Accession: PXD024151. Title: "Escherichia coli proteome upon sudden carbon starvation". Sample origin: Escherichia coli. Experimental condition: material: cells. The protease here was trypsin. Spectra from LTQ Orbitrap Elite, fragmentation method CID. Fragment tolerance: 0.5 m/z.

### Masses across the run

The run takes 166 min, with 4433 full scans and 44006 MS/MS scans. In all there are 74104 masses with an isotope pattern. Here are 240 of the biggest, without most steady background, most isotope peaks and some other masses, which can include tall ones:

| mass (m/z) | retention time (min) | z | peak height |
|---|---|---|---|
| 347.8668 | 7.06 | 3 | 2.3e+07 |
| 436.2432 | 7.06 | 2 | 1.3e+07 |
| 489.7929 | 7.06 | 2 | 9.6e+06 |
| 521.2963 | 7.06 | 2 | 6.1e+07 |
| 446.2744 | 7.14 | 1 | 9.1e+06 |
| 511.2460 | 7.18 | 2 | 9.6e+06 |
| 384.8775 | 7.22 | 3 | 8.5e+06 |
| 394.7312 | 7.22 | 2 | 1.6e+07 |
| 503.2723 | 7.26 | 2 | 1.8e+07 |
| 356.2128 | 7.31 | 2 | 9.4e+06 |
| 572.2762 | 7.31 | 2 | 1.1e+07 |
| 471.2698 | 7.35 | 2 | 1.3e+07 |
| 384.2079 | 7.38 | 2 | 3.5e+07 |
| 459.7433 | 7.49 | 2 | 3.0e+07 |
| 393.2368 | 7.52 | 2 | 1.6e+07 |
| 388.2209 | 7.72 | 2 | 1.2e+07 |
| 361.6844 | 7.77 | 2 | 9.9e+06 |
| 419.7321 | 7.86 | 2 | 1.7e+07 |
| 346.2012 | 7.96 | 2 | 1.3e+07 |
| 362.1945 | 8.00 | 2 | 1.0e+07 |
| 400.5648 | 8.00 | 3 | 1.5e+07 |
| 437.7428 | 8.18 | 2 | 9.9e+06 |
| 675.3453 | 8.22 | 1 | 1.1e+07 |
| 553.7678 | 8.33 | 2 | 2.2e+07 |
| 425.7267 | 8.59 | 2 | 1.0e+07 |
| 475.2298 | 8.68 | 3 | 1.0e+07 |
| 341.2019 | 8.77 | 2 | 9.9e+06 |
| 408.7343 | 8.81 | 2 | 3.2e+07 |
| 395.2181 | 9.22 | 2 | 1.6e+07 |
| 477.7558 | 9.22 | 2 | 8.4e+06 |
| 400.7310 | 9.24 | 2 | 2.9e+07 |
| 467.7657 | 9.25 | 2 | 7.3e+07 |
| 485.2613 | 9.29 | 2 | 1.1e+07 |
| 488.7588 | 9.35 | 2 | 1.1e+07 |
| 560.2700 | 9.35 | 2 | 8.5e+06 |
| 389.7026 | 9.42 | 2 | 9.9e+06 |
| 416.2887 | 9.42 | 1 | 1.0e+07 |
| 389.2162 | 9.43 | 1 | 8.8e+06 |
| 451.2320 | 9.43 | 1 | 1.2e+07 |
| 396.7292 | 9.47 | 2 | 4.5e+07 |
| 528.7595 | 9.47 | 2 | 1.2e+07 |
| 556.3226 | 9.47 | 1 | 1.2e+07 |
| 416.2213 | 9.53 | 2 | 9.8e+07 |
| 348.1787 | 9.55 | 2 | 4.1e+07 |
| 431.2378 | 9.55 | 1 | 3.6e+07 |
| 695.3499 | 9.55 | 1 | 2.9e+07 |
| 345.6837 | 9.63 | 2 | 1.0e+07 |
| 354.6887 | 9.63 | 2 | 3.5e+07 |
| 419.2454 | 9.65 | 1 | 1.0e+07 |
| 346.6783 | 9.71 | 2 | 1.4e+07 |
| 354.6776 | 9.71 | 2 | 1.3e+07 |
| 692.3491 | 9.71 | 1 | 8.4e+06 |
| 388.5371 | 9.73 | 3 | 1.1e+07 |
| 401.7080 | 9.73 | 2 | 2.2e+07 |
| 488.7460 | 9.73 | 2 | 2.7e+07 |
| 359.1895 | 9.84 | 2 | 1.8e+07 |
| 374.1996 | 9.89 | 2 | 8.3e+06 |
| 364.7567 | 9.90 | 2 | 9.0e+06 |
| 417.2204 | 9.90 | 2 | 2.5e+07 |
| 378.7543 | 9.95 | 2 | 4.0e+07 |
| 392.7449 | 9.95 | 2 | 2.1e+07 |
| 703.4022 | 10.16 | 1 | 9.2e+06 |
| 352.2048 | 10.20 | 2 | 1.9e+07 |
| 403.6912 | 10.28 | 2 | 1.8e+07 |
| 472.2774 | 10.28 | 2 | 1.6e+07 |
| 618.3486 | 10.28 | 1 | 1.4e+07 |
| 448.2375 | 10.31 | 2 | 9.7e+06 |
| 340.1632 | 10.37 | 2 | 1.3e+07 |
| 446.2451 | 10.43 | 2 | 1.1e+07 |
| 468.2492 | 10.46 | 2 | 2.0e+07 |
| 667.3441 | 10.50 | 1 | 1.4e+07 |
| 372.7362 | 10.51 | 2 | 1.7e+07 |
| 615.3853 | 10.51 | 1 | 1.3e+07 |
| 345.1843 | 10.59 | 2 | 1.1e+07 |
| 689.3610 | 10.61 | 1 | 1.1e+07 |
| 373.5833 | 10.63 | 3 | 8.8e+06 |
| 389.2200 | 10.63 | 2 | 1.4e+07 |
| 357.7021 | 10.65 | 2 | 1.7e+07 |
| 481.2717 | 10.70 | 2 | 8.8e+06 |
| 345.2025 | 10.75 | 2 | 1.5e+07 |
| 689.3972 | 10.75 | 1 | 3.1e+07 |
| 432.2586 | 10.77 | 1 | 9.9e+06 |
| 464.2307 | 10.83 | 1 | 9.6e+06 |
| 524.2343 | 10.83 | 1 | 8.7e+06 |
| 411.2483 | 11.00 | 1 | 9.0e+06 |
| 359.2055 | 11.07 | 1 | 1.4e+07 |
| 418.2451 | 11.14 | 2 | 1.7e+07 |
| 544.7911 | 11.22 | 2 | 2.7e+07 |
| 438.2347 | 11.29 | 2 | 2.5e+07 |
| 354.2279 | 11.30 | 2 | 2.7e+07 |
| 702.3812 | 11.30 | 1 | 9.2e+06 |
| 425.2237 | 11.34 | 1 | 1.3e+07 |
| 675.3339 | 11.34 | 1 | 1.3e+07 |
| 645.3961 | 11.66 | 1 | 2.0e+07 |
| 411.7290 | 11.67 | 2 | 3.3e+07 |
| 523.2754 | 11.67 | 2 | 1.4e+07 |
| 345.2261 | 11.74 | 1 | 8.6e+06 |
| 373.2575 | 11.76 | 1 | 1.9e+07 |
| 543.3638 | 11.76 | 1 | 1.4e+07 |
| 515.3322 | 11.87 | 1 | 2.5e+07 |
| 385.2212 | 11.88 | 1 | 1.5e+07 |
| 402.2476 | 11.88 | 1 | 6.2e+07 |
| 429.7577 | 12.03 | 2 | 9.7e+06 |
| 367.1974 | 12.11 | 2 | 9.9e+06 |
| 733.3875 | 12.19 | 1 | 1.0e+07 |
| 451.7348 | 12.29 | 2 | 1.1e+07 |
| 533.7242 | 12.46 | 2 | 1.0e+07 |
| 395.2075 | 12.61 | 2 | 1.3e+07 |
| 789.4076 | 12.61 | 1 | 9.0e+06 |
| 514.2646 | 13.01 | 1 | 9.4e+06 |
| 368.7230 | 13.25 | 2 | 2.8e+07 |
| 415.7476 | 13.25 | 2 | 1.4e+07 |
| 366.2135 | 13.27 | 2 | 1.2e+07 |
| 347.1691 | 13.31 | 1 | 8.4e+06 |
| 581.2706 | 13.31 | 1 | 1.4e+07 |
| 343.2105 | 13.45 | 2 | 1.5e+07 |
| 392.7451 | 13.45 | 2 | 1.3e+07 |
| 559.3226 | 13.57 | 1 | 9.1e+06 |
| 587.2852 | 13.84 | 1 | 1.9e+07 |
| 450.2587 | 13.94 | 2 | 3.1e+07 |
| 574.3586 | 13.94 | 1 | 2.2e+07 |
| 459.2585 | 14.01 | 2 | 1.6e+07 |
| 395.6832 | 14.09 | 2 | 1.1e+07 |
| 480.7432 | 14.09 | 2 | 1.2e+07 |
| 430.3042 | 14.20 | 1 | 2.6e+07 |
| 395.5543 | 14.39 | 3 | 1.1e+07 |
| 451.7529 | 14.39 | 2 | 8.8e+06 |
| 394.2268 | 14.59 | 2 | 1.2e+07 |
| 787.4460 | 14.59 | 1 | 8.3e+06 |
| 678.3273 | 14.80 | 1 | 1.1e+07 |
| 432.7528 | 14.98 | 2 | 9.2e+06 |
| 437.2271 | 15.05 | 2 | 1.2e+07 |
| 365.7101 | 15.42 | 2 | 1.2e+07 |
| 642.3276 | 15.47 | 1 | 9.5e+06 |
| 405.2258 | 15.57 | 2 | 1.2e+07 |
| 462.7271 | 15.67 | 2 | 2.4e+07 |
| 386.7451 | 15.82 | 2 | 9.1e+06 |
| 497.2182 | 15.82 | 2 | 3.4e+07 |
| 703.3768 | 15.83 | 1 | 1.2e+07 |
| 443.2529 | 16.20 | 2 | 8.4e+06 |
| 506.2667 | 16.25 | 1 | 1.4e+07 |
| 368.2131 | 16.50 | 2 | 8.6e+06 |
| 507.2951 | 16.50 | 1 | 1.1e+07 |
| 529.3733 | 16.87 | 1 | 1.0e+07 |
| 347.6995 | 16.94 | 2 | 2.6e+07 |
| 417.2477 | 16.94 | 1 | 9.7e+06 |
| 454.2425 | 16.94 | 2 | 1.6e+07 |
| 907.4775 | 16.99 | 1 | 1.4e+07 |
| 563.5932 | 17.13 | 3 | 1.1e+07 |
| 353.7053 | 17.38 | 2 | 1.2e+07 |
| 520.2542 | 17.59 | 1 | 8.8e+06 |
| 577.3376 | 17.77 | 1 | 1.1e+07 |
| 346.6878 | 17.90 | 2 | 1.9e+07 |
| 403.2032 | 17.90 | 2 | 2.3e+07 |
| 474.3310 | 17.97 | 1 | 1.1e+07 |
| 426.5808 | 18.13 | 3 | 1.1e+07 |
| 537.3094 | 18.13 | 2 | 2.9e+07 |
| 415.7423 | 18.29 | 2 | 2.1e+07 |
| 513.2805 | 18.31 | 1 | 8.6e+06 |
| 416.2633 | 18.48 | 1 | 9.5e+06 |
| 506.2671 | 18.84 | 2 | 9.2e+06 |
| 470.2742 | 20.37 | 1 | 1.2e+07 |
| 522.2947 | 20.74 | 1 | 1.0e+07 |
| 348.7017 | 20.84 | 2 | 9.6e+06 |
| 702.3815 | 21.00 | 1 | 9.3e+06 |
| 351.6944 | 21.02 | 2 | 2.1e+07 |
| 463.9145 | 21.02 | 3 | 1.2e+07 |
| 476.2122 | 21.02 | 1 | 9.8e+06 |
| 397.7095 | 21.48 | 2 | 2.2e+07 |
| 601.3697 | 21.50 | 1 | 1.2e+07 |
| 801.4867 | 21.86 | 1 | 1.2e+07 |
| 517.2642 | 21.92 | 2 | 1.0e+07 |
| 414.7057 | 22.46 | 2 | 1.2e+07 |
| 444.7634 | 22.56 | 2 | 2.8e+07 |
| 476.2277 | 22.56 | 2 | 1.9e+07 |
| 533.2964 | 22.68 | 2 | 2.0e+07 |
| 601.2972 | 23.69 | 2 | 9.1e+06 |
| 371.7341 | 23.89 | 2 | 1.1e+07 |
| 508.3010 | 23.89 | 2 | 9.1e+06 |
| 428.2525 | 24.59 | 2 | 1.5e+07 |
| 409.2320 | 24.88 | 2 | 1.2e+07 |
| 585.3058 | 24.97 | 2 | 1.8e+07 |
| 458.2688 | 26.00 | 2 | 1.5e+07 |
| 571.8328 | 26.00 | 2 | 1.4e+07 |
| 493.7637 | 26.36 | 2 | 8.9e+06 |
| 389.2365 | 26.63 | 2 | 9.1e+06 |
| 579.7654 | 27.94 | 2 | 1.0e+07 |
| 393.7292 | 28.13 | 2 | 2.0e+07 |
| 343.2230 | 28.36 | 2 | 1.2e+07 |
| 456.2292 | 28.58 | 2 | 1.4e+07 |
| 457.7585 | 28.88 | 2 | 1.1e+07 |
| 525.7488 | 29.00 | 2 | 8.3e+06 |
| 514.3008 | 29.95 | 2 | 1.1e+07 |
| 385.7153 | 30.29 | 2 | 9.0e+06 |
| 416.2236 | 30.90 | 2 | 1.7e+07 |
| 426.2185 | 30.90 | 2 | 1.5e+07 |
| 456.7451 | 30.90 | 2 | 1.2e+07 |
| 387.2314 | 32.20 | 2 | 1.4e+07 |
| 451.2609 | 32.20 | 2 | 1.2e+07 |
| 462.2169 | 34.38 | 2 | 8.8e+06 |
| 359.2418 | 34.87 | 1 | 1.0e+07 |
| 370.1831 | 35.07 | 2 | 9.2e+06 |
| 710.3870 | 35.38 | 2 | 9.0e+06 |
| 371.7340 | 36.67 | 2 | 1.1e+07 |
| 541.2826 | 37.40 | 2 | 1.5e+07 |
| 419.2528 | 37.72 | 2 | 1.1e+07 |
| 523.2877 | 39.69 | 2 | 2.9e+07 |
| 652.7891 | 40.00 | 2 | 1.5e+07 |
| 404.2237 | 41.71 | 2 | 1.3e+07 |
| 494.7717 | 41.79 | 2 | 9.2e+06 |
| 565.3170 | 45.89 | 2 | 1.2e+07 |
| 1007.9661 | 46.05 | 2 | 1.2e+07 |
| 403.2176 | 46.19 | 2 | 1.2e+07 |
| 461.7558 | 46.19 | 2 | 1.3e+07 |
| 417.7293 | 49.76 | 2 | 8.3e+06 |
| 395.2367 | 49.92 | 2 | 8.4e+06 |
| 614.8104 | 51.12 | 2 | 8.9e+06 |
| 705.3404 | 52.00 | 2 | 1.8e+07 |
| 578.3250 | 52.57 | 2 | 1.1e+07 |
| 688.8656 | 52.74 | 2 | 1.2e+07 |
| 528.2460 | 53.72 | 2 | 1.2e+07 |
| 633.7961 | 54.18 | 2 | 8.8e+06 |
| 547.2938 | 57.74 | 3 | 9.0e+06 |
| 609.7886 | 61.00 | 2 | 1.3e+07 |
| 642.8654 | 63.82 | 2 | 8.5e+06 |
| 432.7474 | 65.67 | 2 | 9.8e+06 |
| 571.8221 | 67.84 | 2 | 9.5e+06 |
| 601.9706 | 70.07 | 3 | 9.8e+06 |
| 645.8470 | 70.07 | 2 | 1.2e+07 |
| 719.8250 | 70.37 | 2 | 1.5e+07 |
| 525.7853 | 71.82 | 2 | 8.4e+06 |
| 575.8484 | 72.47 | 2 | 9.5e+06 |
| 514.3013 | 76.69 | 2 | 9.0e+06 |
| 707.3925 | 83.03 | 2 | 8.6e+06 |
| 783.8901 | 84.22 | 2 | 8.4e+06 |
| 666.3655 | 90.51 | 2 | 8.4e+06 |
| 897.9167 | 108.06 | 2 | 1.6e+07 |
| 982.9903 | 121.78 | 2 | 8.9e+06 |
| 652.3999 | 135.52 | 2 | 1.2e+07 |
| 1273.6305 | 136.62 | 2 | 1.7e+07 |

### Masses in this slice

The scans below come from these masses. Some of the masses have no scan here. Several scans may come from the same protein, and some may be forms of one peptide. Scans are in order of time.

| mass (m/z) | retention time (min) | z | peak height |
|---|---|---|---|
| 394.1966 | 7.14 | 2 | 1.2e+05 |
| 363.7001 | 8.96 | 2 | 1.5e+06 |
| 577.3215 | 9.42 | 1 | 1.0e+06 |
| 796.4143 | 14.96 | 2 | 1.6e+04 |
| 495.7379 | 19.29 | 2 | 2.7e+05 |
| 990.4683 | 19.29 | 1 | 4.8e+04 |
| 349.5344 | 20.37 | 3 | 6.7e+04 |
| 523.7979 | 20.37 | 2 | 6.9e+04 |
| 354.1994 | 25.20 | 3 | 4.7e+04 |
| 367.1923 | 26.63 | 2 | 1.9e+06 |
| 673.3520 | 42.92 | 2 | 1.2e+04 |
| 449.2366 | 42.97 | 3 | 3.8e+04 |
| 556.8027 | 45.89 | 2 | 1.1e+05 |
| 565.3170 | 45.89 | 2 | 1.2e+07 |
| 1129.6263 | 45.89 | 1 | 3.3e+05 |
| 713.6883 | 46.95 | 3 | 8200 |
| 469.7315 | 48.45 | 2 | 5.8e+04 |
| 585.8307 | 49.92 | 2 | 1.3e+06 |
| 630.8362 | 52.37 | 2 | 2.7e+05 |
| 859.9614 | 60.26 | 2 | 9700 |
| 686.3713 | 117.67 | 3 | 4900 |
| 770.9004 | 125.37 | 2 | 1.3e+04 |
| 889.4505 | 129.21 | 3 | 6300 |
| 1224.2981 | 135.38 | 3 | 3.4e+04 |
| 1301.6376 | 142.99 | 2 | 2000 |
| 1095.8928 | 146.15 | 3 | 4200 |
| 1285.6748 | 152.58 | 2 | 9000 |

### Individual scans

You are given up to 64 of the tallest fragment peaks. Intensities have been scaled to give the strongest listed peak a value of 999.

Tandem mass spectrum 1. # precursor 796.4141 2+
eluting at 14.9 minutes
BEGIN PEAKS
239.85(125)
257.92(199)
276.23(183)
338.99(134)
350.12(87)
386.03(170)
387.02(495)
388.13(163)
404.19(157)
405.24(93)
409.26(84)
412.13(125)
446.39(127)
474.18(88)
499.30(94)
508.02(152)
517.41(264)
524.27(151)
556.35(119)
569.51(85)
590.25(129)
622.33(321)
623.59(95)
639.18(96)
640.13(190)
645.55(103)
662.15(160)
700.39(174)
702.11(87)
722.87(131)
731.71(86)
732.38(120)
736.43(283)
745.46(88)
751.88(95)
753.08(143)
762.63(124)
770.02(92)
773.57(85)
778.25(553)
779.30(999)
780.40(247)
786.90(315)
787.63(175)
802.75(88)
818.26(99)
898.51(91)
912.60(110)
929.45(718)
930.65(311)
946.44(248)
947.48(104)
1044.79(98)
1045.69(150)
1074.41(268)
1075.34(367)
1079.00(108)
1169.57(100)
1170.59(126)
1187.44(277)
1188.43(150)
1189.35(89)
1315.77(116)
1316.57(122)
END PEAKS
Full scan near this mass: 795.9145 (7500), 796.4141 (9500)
Peptide candidates: {"STGSDVDRQKLQEK at M+1": "99%"}
Labelled peaks: 276.23: y2, 404.19: y3, 499.30: y4-H2O, 517.41: y4, 645.55: y5, 662.15: b7, 702.11: y12++, 773.57: y6, 786.90: precursor-H2O++, 818.26: b8, 929.45: y7, 946.44: b9, 947.48: b9 iso1, 1074.41: b10, 1169.57: b11-H2O, 1170.59: b11-NH3, 1187.44: b11, 1188.43: b11 iso1, 1315.77: b12

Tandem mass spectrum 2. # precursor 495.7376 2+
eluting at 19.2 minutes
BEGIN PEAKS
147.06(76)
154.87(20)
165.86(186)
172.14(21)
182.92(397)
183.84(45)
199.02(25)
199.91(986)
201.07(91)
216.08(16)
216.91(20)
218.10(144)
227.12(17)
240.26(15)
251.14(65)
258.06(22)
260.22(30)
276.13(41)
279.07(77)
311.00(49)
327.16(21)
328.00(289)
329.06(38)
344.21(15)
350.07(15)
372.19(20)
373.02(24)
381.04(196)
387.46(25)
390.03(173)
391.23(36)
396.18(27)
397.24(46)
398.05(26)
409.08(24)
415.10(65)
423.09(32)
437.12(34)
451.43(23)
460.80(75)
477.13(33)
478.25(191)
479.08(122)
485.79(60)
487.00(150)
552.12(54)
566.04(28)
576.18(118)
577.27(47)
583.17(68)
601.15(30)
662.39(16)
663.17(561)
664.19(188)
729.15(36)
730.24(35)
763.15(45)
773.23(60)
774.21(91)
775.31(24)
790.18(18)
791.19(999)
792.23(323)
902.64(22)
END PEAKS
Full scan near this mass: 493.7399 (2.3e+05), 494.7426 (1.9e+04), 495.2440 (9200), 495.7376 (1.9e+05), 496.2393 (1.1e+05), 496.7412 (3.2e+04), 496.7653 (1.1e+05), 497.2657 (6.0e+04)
Peptide candidates: {"AQQSWNEK": "99%"}
Labelled peaks: 147.06: y1, 182.92: b2-NH3, 199.91: b2, 258.06: y2-H2O, 276.13: y2, 311.00: b3-NH3, 328.00: b3, 373.02: y3-NH3, 390.03: y3, 396.18: y6++, 415.10: b4, 576.18: y4, 577.27: y4 iso1, 583.17: b5-H2O, 601.15: b5, 663.17: y5, 664.19: y5 iso1, 773.23: y6-H2O, 774.21: y6-NH3, 775.31: y6-NH3 iso1, 791.19: y6, 792.23: y6 iso1

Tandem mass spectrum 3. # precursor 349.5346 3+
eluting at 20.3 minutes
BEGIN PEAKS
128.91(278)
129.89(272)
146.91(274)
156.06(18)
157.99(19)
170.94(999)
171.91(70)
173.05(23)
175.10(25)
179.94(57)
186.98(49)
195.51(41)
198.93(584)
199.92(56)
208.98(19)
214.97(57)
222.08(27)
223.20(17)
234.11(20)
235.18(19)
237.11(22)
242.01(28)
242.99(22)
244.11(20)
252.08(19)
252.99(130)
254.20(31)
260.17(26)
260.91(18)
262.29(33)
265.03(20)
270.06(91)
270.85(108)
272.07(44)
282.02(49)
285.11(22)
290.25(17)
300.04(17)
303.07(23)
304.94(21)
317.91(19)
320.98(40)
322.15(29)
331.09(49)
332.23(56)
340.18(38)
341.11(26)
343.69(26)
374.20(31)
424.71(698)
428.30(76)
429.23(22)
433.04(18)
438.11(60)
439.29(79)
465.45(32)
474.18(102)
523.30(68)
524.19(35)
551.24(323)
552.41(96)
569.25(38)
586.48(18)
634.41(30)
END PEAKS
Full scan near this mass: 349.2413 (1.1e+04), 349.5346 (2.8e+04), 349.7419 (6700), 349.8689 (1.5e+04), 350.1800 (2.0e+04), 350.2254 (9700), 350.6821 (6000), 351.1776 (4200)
Peptide candidates: {"VVTLEDSRK": "99%"}
Labelled peaks: 146.91: y1, 170.94: a2, 252.99: y4++, 424.71: y7++, 474.18: y8++, 634.41: y5

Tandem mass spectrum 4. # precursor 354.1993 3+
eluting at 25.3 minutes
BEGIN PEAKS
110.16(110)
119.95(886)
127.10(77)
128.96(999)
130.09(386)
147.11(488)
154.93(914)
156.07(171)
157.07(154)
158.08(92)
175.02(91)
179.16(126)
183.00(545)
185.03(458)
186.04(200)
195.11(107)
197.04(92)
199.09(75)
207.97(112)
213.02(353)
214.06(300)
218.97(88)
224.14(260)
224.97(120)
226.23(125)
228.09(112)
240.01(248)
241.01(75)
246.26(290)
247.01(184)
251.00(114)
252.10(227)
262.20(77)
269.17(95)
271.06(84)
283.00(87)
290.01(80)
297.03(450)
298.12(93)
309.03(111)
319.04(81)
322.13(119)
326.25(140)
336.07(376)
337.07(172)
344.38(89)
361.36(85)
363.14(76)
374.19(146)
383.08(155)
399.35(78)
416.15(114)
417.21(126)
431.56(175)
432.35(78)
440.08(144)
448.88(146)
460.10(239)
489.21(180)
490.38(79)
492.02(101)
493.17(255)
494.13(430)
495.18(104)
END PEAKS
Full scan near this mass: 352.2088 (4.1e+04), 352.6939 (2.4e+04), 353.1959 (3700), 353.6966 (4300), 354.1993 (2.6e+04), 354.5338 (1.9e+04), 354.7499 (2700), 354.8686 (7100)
Peptide candidates: {"[-17.0265]-QANFKDKVK": "99%"}
Labelled peaks: 119.95: F immonium, 147.11: y1, 154.93: a2, 183.00: b2, 228.09: y2-H2O, 297.03: b3, 374.19: y3, 399.35: b7-H2O++, 489.21: y4, 490.38: y4 iso1

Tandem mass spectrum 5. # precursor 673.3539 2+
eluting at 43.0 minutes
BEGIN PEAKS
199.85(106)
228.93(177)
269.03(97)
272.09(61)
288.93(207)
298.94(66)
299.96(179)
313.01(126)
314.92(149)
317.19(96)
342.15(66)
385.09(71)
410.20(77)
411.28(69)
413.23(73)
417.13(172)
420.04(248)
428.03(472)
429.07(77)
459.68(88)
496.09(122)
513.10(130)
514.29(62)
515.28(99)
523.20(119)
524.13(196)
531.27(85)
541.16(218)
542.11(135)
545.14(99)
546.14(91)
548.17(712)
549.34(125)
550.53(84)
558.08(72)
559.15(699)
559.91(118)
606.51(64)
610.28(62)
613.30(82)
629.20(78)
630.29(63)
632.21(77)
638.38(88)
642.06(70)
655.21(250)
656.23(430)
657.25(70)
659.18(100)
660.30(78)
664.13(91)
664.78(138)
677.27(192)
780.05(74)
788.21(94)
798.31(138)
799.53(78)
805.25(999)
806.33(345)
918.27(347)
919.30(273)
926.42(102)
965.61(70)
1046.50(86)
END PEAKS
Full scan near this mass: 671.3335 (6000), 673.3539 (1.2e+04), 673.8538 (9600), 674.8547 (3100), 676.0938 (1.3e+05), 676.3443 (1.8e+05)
Peptide candidates: {"LDAQLKEQMNR": "99%"}
Labelled peaks: 228.93: b2, 288.93: y2, 299.96: b3, 410.20: b4-H2O, 420.04: y3, 428.03: b4, 429.07: b4 iso1, 459.68: y7++, 523.20: b5-H2O, 524.13: b5-NH3, 541.16: b5, 548.17: y4, 549.34: y4 iso1, 559.15: y9++, 659.18: y5-H2O, 664.13: precursor-H2O++, 677.27: y5, 788.21: y6-NH3, 798.31: b7, 805.25: y6, 806.33: y6 iso1, 918.27: y7, 926.42: b8, 1046.50: y8

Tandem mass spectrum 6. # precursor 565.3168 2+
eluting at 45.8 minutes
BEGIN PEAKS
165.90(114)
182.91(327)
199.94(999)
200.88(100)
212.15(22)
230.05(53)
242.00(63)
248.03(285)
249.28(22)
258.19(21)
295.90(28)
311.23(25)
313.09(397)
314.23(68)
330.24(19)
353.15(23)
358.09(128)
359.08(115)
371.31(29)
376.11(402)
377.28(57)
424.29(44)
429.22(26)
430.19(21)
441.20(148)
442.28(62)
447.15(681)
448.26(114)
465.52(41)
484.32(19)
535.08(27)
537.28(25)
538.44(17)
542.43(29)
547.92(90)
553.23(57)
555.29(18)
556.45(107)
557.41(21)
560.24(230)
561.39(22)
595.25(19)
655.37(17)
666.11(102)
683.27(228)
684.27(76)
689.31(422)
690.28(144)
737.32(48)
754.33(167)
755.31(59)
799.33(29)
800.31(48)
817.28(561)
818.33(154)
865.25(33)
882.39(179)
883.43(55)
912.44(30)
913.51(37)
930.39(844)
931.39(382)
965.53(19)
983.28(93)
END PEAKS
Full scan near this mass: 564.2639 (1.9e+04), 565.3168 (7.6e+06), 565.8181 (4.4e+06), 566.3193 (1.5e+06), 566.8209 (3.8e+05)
Peptide candidates: {"AQLQEIAQTK": "99%"}
Labelled peaks: 182.91: b2-NH3, 199.94: b2, 230.05: y2-H2O, 248.03: y2, 313.09: b3, 358.09: y3-H2O, 376.11: y3, 377.28: y3 iso1, 429.22: y4-H2O, 441.20: b4, 447.15: y4, 448.26: y4 iso1, 553.23: b5-NH3, 556.45: precursor-H2O++, 560.24: y5, 561.39: y5 iso1, 683.27: b6, 684.27: b6 iso1, 689.31: y6, 690.28: y6 iso1, 737.32: b7-NH3, 754.33: b7, 755.31: b7 iso1, 799.33: y7-H2O, 800.31: y7-NH3, 817.28: y7, 818.33: y7 iso1, 865.25: b8-NH3, 882.39: b8, 883.43: b8 iso1, 912.44: y8-H2O, 930.39: y8, 931.39: y8 iso1, 983.28: b9

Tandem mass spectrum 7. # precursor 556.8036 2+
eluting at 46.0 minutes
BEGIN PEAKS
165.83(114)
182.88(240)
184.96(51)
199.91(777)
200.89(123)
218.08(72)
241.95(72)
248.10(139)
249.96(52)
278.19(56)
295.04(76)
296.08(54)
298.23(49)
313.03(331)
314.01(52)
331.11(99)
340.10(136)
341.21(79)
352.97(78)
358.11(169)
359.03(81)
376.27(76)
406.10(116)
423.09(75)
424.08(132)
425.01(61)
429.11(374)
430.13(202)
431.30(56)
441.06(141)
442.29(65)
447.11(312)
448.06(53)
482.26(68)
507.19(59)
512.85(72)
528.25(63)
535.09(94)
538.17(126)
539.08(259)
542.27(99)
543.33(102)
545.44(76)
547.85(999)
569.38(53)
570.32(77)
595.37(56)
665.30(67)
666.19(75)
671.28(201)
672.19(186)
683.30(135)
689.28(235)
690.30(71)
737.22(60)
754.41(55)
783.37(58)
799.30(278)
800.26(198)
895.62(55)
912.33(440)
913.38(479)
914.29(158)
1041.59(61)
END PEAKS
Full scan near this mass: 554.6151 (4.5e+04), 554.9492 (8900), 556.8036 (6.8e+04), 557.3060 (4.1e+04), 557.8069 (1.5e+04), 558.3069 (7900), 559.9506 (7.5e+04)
Against scan 6, the neutral mass is about 17.03 Da lighter. Recurring here: that scan's b2, b3, b4, b6, b7 and y2. Moved by the same mass: that scan's y3 to 359.03, y4 to 430.13, y5 to 543.33, y6 to 672.19, y7 to 800.26.
Peptide candidates: {"AQLQEIAQ[-17.0265]TK": "70%"}
Labelled peaks: 182.88: b2-NH3, 199.91: b2, 248.10: y2, 295.04: b3-H2O, 313.03: b3, 359.03: y3, 423.09: b4-H2O, 424.08: b4-NH3, 430.13: y4, 431.30: y4 iso1, 441.06: b4, 543.33: y5, 547.85: precursor-H2O++, 665.30: b6-H2O, 666.19: b6-NH3, 672.19: y6, 683.30: b6, 737.22: b7-NH3, 754.41: b7, 800.26: y7, 913.38: y8, 914.29: y8 iso1

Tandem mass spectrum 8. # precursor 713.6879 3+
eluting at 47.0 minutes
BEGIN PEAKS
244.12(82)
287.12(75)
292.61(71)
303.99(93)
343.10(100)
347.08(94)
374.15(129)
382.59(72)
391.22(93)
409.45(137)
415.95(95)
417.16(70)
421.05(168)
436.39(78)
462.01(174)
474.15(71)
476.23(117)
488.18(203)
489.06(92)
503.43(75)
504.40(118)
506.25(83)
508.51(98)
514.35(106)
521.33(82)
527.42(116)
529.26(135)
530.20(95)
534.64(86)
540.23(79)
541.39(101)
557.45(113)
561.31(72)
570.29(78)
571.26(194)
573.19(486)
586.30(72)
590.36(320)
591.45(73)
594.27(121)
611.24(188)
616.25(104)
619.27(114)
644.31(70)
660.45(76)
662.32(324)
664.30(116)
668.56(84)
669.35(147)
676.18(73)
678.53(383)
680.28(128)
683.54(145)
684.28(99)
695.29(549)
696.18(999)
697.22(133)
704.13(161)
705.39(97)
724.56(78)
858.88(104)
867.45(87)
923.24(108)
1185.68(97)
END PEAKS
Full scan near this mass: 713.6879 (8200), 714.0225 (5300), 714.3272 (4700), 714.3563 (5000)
Peptide candidates: unknown

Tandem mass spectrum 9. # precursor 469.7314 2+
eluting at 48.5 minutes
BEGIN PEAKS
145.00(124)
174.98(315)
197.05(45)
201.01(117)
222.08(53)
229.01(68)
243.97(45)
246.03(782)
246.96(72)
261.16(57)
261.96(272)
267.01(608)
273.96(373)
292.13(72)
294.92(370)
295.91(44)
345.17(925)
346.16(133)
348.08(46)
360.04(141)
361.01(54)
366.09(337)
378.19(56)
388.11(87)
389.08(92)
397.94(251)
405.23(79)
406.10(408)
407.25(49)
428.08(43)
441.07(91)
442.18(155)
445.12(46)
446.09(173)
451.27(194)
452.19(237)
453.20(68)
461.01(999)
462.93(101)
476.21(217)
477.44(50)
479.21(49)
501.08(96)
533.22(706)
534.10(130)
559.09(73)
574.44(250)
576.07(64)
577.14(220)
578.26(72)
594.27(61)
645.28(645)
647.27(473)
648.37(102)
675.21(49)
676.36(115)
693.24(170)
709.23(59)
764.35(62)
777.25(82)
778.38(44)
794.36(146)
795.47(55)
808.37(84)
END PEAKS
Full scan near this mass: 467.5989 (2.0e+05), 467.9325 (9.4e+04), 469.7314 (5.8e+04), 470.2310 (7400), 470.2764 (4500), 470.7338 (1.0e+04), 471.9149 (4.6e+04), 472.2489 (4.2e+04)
Peptide candidates: {"GSFNGMVAR": "99%"}
Labelled peaks: 145.00: b2, 174.98: y1, 229.01: y2-NH3, 246.03: y2, 267.01: y5++, 273.96: b3-H2O, 292.13: b3, 345.17: y3, 378.19: a4, 388.11: b4-H2O, 389.08: b4-NH3, 397.94: y7++, 406.10: b4, 407.25: b4 iso1, 441.07: y8++, 445.12: b5-H2O, 446.09: b5-NH3, 461.01: precursor-H2O++, 476.21: y4, 533.22: y5, 534.10: y5 iso1, 576.07: b6-H2O, 577.14: b6-NH3, 578.26: b6-NH3 iso1, 594.27: b6, 647.27: y6, 648.37: y6 iso1, 675.21: b7-H2O, 693.24: b7, 764.35: b8, 794.36: y7, 795.47: y7 iso1

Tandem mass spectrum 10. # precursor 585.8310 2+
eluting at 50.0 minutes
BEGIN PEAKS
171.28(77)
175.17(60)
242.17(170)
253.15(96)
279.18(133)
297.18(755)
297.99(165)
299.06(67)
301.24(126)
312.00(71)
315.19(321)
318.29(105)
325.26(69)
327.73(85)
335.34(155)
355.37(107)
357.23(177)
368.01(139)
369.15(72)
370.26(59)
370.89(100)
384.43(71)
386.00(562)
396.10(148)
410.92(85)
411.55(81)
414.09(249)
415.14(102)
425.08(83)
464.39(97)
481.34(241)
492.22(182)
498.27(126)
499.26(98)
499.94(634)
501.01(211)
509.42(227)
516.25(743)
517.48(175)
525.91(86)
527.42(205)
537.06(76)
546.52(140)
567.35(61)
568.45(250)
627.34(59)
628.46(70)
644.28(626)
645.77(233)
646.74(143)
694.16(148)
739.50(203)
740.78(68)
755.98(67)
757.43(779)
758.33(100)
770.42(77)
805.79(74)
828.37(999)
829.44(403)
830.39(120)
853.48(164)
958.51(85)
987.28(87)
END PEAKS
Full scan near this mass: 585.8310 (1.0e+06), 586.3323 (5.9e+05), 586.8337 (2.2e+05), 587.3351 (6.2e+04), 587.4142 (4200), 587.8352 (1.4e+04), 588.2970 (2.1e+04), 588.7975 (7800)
Peptide candidates: unassigned

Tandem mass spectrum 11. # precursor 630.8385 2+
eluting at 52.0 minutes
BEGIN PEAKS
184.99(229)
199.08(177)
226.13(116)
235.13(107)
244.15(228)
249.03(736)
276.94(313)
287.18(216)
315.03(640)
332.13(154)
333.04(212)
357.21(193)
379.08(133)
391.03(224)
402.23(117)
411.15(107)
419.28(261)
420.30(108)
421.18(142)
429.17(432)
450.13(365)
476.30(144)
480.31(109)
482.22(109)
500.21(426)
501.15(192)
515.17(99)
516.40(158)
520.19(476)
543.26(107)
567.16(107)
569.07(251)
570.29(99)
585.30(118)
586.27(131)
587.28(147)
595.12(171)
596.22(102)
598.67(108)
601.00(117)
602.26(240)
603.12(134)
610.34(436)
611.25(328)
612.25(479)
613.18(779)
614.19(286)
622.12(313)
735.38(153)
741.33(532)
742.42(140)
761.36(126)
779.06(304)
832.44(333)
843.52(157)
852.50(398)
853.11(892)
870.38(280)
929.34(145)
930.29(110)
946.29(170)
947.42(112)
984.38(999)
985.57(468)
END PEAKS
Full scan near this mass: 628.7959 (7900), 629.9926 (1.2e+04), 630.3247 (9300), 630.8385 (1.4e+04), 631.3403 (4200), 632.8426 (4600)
Peptide candidates: {"YINELQANPAK": "99%"}
Labelled peaks: 249.03: a2, 276.94: b2, 315.03: y3, 391.03: b3, 411.15: y4-H2O, 429.17: y4, 500.21: y5, 501.15: y5 iso1, 520.19: b4, 622.12: precursor-H2O++, 741.33: y7, 742.42: y7 iso1, 761.36: b6, 832.44: b7, 870.38: y8, 929.34: b8-NH3, 930.29: b8-NH3 iso1, 946.29: b8, 947.42: b8 iso1, 984.38: y9, 985.57: y9 iso1

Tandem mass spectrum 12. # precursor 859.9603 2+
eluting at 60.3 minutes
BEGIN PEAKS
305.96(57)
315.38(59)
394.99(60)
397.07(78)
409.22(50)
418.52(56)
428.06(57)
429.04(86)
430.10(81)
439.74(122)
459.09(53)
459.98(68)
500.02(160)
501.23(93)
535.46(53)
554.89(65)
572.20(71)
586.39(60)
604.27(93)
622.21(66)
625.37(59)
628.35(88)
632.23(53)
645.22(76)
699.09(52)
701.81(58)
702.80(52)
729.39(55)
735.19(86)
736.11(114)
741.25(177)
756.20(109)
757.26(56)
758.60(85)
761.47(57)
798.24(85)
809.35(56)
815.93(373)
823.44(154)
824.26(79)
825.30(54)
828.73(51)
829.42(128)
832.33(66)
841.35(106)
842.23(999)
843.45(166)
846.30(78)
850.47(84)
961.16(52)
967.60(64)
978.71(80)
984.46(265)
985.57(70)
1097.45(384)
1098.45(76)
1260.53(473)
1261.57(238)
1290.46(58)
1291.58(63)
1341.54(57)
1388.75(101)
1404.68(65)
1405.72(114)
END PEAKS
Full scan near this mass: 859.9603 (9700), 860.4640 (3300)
Relative to scan 11, the neutral mass is about 458.24 Da heavier. Recurring here: that scan's y4, y5, y7 and y9. Shifted by that mass: that scan's b2 to 735.19 (b6 here), b7 to 1290.46 (b11 here), b8 to 1404.68 (b12 here).
Peptide candidates: {"TTQKYINELQANPAK": "99%"}
Labelled peaks: 429.04: y4, 459.09: b4, 500.02: y5, 604.27: b5-H2O, 622.21: b5, 628.35: y6, 735.19: b6, 741.25: y7, 809.35: y14++, 832.33: b7-NH3, 984.46: y9, 985.57: y9 iso1, 1097.45: y10, 1098.45: y10 iso1, 1260.53: y11, 1261.57: y11 iso1, 1290.46: b11, 1388.75: y12, 1404.68: b12

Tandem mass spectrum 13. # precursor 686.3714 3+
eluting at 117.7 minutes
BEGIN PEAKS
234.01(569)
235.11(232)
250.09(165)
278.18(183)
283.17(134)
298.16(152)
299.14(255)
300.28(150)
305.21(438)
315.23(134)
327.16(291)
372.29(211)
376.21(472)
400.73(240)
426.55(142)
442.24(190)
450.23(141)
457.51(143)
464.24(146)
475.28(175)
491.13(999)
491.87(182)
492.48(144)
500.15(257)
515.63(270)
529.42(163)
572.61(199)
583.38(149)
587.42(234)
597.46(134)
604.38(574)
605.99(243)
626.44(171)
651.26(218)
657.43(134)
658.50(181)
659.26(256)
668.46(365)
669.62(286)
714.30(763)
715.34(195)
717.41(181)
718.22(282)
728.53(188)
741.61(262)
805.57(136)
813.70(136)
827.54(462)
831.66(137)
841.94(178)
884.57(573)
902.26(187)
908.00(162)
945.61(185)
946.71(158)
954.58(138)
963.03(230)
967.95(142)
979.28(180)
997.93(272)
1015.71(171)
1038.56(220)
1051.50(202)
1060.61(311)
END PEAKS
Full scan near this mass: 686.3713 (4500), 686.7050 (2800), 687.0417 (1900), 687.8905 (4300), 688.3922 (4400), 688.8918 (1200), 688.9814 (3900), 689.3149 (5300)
Peptide candidates: {"NSKADVVLGLDNNLLDAASK": "99%"}
Labelled peaks: 234.01: y2, 305.21: y3, 376.21: y4, 491.13: y5, 604.38: y6, 714.30: b7, 715.34: b7 iso1, 717.41: y7, 827.54: b8, 831.66: y8, 884.57: b9, 945.61: y9, 1060.61: y10

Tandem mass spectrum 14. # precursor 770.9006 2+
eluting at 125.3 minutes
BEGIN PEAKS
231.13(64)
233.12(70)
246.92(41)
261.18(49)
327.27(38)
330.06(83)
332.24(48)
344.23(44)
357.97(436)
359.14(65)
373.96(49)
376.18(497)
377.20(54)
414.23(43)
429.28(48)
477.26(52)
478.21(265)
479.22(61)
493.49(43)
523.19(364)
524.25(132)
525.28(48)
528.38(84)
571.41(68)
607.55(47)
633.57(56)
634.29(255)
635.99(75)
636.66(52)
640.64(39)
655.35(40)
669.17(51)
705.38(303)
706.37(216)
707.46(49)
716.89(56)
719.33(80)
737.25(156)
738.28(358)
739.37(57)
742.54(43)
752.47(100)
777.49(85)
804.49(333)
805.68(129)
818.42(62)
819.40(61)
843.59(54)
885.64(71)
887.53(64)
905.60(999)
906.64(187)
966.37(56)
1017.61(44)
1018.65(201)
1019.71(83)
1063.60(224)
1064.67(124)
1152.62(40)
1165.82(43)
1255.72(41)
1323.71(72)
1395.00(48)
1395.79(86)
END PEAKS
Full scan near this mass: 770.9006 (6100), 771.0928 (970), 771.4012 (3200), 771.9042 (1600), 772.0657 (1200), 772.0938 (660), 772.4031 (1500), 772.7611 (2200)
Peptide candidates: {"[+27.9949]-MSEFITVARPYAK": "85%"}
Labelled peaks: 246.92: b2, 357.97: b3-H2O, 359.14: b3-H2O iso1, 376.18: b3, 377.20: b3 iso1, 478.21: y4, 479.22: y4 iso1, 523.19: b4, 524.25: b4 iso1, 634.29: y5, 705.38: y6, 719.33: b6-H2O, 737.25: b6, 804.49: y7, 805.68: y7 iso1, 818.42: b7-H2O, 887.53: y8-H2O, 905.60: y8, 906.64: y8 iso1, 1018.65: y9, 1019.71: y9 iso1, 1063.60: b9, 1064.67: b9 iso1, 1165.82: y10, 1323.71: b11

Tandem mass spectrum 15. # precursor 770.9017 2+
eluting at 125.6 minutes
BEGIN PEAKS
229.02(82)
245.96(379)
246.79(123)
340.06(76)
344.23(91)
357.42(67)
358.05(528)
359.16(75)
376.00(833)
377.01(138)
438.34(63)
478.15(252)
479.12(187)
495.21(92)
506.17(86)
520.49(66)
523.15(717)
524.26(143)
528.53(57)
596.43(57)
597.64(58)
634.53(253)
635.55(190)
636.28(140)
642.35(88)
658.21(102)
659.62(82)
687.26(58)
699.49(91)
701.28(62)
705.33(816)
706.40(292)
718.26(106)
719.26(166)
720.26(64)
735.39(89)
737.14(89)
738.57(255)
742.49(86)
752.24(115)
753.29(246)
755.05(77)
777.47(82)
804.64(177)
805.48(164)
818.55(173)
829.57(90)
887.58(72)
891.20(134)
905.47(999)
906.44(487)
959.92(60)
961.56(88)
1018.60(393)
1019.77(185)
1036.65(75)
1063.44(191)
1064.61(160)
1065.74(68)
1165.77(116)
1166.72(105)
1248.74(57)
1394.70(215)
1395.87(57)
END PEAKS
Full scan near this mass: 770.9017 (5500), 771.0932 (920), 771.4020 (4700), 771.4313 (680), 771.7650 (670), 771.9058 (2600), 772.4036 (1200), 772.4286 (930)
Same precursor as scan 14 and at about the same time. The peaks in common include that scan's b9, y4, y5, y6, y7, y8, y9 and y10.
Peptide candidates: {"[+27.9949]-MSEFITVARPYAK": "85%"}
Labelled peaks: 229.02: b2-H2O, 358.05: b3-H2O, 359.16: b3-H2O iso1, 376.00: b3, 377.01: b3 iso1, 478.15: y4, 495.21: a4, 523.15: b4, 524.26: b4 iso1, 634.53: y5, 636.28: b5, 687.26: y6-H2O, 705.33: y6, 706.40: y6 iso1, 719.26: b6-H2O, 720.26: b6-H2O iso1, 737.14: b6, 804.64: y7, 887.58: y8-H2O, 905.47: y8, 906.44: y8 iso1, 1018.60: y9, 1019.77: y9 iso1, 1063.44: b9, 1064.61: b9 iso1, 1165.77: y10, 1166.72: y10 iso1, 1394.70: b12, 1395.87: b12 iso1

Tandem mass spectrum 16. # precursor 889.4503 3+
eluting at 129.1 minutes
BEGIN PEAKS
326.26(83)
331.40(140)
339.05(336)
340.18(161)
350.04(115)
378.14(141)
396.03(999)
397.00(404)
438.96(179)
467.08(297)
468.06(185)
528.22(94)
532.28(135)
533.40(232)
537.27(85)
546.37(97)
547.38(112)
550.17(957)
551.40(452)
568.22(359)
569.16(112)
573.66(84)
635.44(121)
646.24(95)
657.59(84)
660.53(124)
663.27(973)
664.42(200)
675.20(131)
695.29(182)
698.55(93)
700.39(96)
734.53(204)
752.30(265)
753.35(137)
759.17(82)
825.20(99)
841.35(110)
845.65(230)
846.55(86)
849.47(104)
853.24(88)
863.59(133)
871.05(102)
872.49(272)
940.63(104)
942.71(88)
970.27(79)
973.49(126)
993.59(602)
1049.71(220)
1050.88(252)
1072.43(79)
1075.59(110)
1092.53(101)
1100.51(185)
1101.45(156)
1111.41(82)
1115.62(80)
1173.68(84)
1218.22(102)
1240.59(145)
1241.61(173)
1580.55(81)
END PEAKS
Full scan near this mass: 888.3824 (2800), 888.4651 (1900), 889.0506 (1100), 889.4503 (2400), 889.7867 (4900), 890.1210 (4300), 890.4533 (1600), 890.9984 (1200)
Peptide candidates: {"[-17.0265]-QLNGATIAEPAPYRDIQGLEHFDK": "99%"}
Labelled peaks: 339.05: b3, 378.14: b4-H2O, 396.03: b4, 467.08: b5, 528.22: y4-H2O, 546.37: y4, 550.17: b6-H2O, 568.22: b6, 569.16: b6 iso1, 573.66: b12++, 646.24: b13-H2O++, 675.20: y5, 700.39: y18+++, 752.30: b8, 753.35: b8 iso1, 973.49: y8, 993.59: y17++, 1100.51: y19++, 1580.55: b15

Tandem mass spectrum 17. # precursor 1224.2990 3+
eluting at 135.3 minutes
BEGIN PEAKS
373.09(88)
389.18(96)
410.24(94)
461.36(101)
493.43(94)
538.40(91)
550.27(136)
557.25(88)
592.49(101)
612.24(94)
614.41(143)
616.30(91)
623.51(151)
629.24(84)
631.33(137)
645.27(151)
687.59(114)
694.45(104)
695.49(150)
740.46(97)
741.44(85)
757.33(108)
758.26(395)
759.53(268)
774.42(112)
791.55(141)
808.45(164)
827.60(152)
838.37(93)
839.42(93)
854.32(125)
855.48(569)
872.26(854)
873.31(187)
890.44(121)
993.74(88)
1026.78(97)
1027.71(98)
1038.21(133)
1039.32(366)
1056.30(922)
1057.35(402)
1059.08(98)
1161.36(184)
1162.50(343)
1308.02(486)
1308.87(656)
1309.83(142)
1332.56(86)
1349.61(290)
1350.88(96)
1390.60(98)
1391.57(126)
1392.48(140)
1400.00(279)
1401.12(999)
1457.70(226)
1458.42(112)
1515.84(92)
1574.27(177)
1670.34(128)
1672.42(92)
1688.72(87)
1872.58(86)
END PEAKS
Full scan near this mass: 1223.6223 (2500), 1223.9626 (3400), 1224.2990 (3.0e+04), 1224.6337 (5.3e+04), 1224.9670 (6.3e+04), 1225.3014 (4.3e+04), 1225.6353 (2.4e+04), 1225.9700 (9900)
Peptide candidates: no confident match

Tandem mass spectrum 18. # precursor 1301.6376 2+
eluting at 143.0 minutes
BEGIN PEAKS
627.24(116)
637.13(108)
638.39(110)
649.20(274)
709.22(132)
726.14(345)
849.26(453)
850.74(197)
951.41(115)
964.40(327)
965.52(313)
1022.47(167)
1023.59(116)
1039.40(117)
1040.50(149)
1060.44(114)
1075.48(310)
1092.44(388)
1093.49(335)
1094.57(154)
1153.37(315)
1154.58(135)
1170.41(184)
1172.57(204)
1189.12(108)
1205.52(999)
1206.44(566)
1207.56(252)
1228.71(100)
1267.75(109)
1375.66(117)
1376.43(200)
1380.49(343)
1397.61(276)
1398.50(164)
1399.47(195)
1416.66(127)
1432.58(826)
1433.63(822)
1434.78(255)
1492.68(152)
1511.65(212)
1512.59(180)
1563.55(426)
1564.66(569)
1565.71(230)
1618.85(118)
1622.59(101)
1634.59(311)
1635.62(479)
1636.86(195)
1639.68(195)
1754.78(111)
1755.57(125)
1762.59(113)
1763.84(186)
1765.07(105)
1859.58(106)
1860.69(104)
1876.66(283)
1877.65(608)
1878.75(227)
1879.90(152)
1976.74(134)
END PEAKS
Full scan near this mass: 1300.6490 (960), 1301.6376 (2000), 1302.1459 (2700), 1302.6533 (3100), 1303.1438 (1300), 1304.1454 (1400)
Peptide candidates: {"AEGQQLVNQAMGGILQDSINEMGAK": "99%"}
Labelled peaks: 627.24: b6, 649.20: y6, 709.22: b7-NH3, 726.14: b7, 849.26: y8, 951.41: b9-NH3, 964.40: y9, 1022.47: b10-NH3, 1023.59: b10-NH3 iso1, 1039.40: b10, 1092.44: y10, 1093.49: y10 iso1, 1153.37: b11-NH3, 1170.41: b11, 1205.52: y11, 1206.44: y11 iso1, 1375.66: y13, 1397.61: b14, 1398.50: b14 iso1, 1432.58: y14, 1433.63: y14 iso1, 1492.68: b15-H2O, 1563.55: y15, 1634.59: y16, 1762.59: y17, 1876.66: y18

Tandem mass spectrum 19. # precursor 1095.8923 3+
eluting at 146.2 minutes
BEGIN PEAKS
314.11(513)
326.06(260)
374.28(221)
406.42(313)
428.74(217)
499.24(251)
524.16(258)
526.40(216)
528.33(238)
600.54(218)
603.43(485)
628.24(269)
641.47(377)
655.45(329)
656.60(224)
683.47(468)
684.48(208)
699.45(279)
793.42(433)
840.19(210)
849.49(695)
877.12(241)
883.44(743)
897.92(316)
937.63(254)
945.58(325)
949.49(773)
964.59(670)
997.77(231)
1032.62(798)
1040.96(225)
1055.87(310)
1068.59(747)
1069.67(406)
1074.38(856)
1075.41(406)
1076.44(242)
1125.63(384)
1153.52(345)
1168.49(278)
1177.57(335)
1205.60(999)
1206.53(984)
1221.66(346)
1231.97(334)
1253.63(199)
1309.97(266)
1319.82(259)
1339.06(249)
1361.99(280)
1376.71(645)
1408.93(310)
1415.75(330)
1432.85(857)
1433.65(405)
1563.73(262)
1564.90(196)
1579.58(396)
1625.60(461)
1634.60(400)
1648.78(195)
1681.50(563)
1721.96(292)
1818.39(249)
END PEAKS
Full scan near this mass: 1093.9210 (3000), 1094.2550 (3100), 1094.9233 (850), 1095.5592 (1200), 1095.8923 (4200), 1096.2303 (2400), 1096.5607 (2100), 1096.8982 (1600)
Peptide candidates: {"AIDQVRAEGQQLVNQAMGGILQDSINEMGAK at M+1": "85%"}
Labelled peaks: 406.42: y4, 499.24: a5, 603.43: y11++, 683.47: b6, 684.48: b6 iso1, 849.49: y8, 883.44: b8, 964.59: y9, 1040.96: b20++, 1068.59: b10, 1069.67: b10 iso1, 1205.60: y11, 1253.63: b24-NH3++ or b24-H2O++, 1309.97: b25-H2O++ or b12, 1408.93: b13, 1432.85: y14, 1563.73: y15, 1564.90: y15 iso1, 1634.60: y16, 1721.96: b16

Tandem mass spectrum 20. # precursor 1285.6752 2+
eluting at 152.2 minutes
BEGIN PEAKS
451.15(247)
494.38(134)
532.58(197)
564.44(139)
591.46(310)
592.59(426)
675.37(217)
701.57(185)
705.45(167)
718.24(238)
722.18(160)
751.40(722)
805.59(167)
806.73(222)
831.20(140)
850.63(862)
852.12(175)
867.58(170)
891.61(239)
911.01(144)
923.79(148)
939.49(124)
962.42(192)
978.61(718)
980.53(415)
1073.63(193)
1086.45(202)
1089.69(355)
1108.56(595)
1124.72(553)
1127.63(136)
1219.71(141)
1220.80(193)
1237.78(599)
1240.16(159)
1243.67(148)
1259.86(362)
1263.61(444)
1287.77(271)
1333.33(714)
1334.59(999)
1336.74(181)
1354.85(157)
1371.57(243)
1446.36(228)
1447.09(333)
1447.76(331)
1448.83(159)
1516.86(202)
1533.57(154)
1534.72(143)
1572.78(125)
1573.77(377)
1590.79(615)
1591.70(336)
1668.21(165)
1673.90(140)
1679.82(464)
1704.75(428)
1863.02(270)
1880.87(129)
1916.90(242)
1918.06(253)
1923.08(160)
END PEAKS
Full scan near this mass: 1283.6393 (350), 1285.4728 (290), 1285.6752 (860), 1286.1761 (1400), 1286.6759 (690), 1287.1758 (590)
Peptide candidates: {"SGGNPLQNVLGSLGGLQSSIQTEWK": "90%"}
Labelled peaks: 751.40: b8-NH3, 867.58: b9, 891.61: y7, 962.42: b10-H2O, 978.61: y8, 980.53: b10, 1124.72: b12, 1219.71: y10, 1220.80: b13-NH3, 1237.78: b13, 1447.09: y13, 1516.86: y14-NH3, 1572.78: y15-H2O, 1590.79: y15, 1591.70: y15 iso1, 1679.82: b18, 1863.02: b20-NH3, 1916.90: y18, 1918.06: y18 iso1

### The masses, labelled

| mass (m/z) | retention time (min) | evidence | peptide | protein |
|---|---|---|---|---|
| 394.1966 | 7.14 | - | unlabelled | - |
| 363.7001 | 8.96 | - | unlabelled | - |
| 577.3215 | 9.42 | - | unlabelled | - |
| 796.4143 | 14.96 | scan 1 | STGSDVDRQKLQEK at M+1 | mukE |
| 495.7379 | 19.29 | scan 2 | AQQSWNEK | tktB |
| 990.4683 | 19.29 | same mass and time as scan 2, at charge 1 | AQQSWNEK | tktB |
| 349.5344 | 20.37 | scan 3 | VVTLEDSRK | yggN |
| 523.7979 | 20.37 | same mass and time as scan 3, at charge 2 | VVTLEDSRK | yggN |
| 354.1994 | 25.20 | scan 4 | [-17.0265]-QANFKDKVK | hdeA |
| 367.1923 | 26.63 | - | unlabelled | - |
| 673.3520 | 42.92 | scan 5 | LDAQLKEQMNR | yggN |
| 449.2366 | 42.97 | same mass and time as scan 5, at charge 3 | LDAQLKEQMNR | yggN |
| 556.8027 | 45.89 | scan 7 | AQLQEIAQ[-17.0265]TK (uncertain) | rplK, if the peptide is right |
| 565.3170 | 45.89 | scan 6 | AQLQEIAQTK | rplK |
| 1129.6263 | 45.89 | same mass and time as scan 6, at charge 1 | AQLQEIAQTK | rplK |
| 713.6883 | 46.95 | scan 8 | unlabelled | - |
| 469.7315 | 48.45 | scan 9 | GSFNGMVAR | chrR |
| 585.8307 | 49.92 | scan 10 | unlabelled | - |
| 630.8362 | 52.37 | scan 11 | YINELQANPAK | tktB |
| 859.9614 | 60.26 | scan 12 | TTQKYINELQANPAK | tktB |
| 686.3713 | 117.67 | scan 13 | NSKADVVLGLDNNLLDAASK | thiB |
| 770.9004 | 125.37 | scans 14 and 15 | [+27.9949]-MSEFITVARPYAK | atpH |
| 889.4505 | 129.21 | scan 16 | [-17.0265]-QLNGATIAEPAPYRDIQGLEHFDK | uvrA |
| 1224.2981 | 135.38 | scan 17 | unlabelled | - |
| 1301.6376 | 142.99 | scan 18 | AEGQQLVNQAMGGILQDSINEMGAK | yggN |
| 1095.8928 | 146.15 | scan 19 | AIDQVRAEGQQLVNQAMGGILQDSINEMGAK at M+1 | yggN |
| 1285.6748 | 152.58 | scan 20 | SGGNPLQNVLGSLGGLQSSIQTEWK | yggN |

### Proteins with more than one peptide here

- Scans 2, 11 and 12: 3 peptides of Transketolase 2 (tktB, P33570). These scans cover residues 302-309 and 339-353 of its 667 residues.
- Scans 3, 5, 18, 19 and 20: 5 peptides of Uncharacterized protein YggN (yggN, P0ADT1). These scans cover residues 123-133, 148-178, 183-207 and 224-232 of its 239 residues.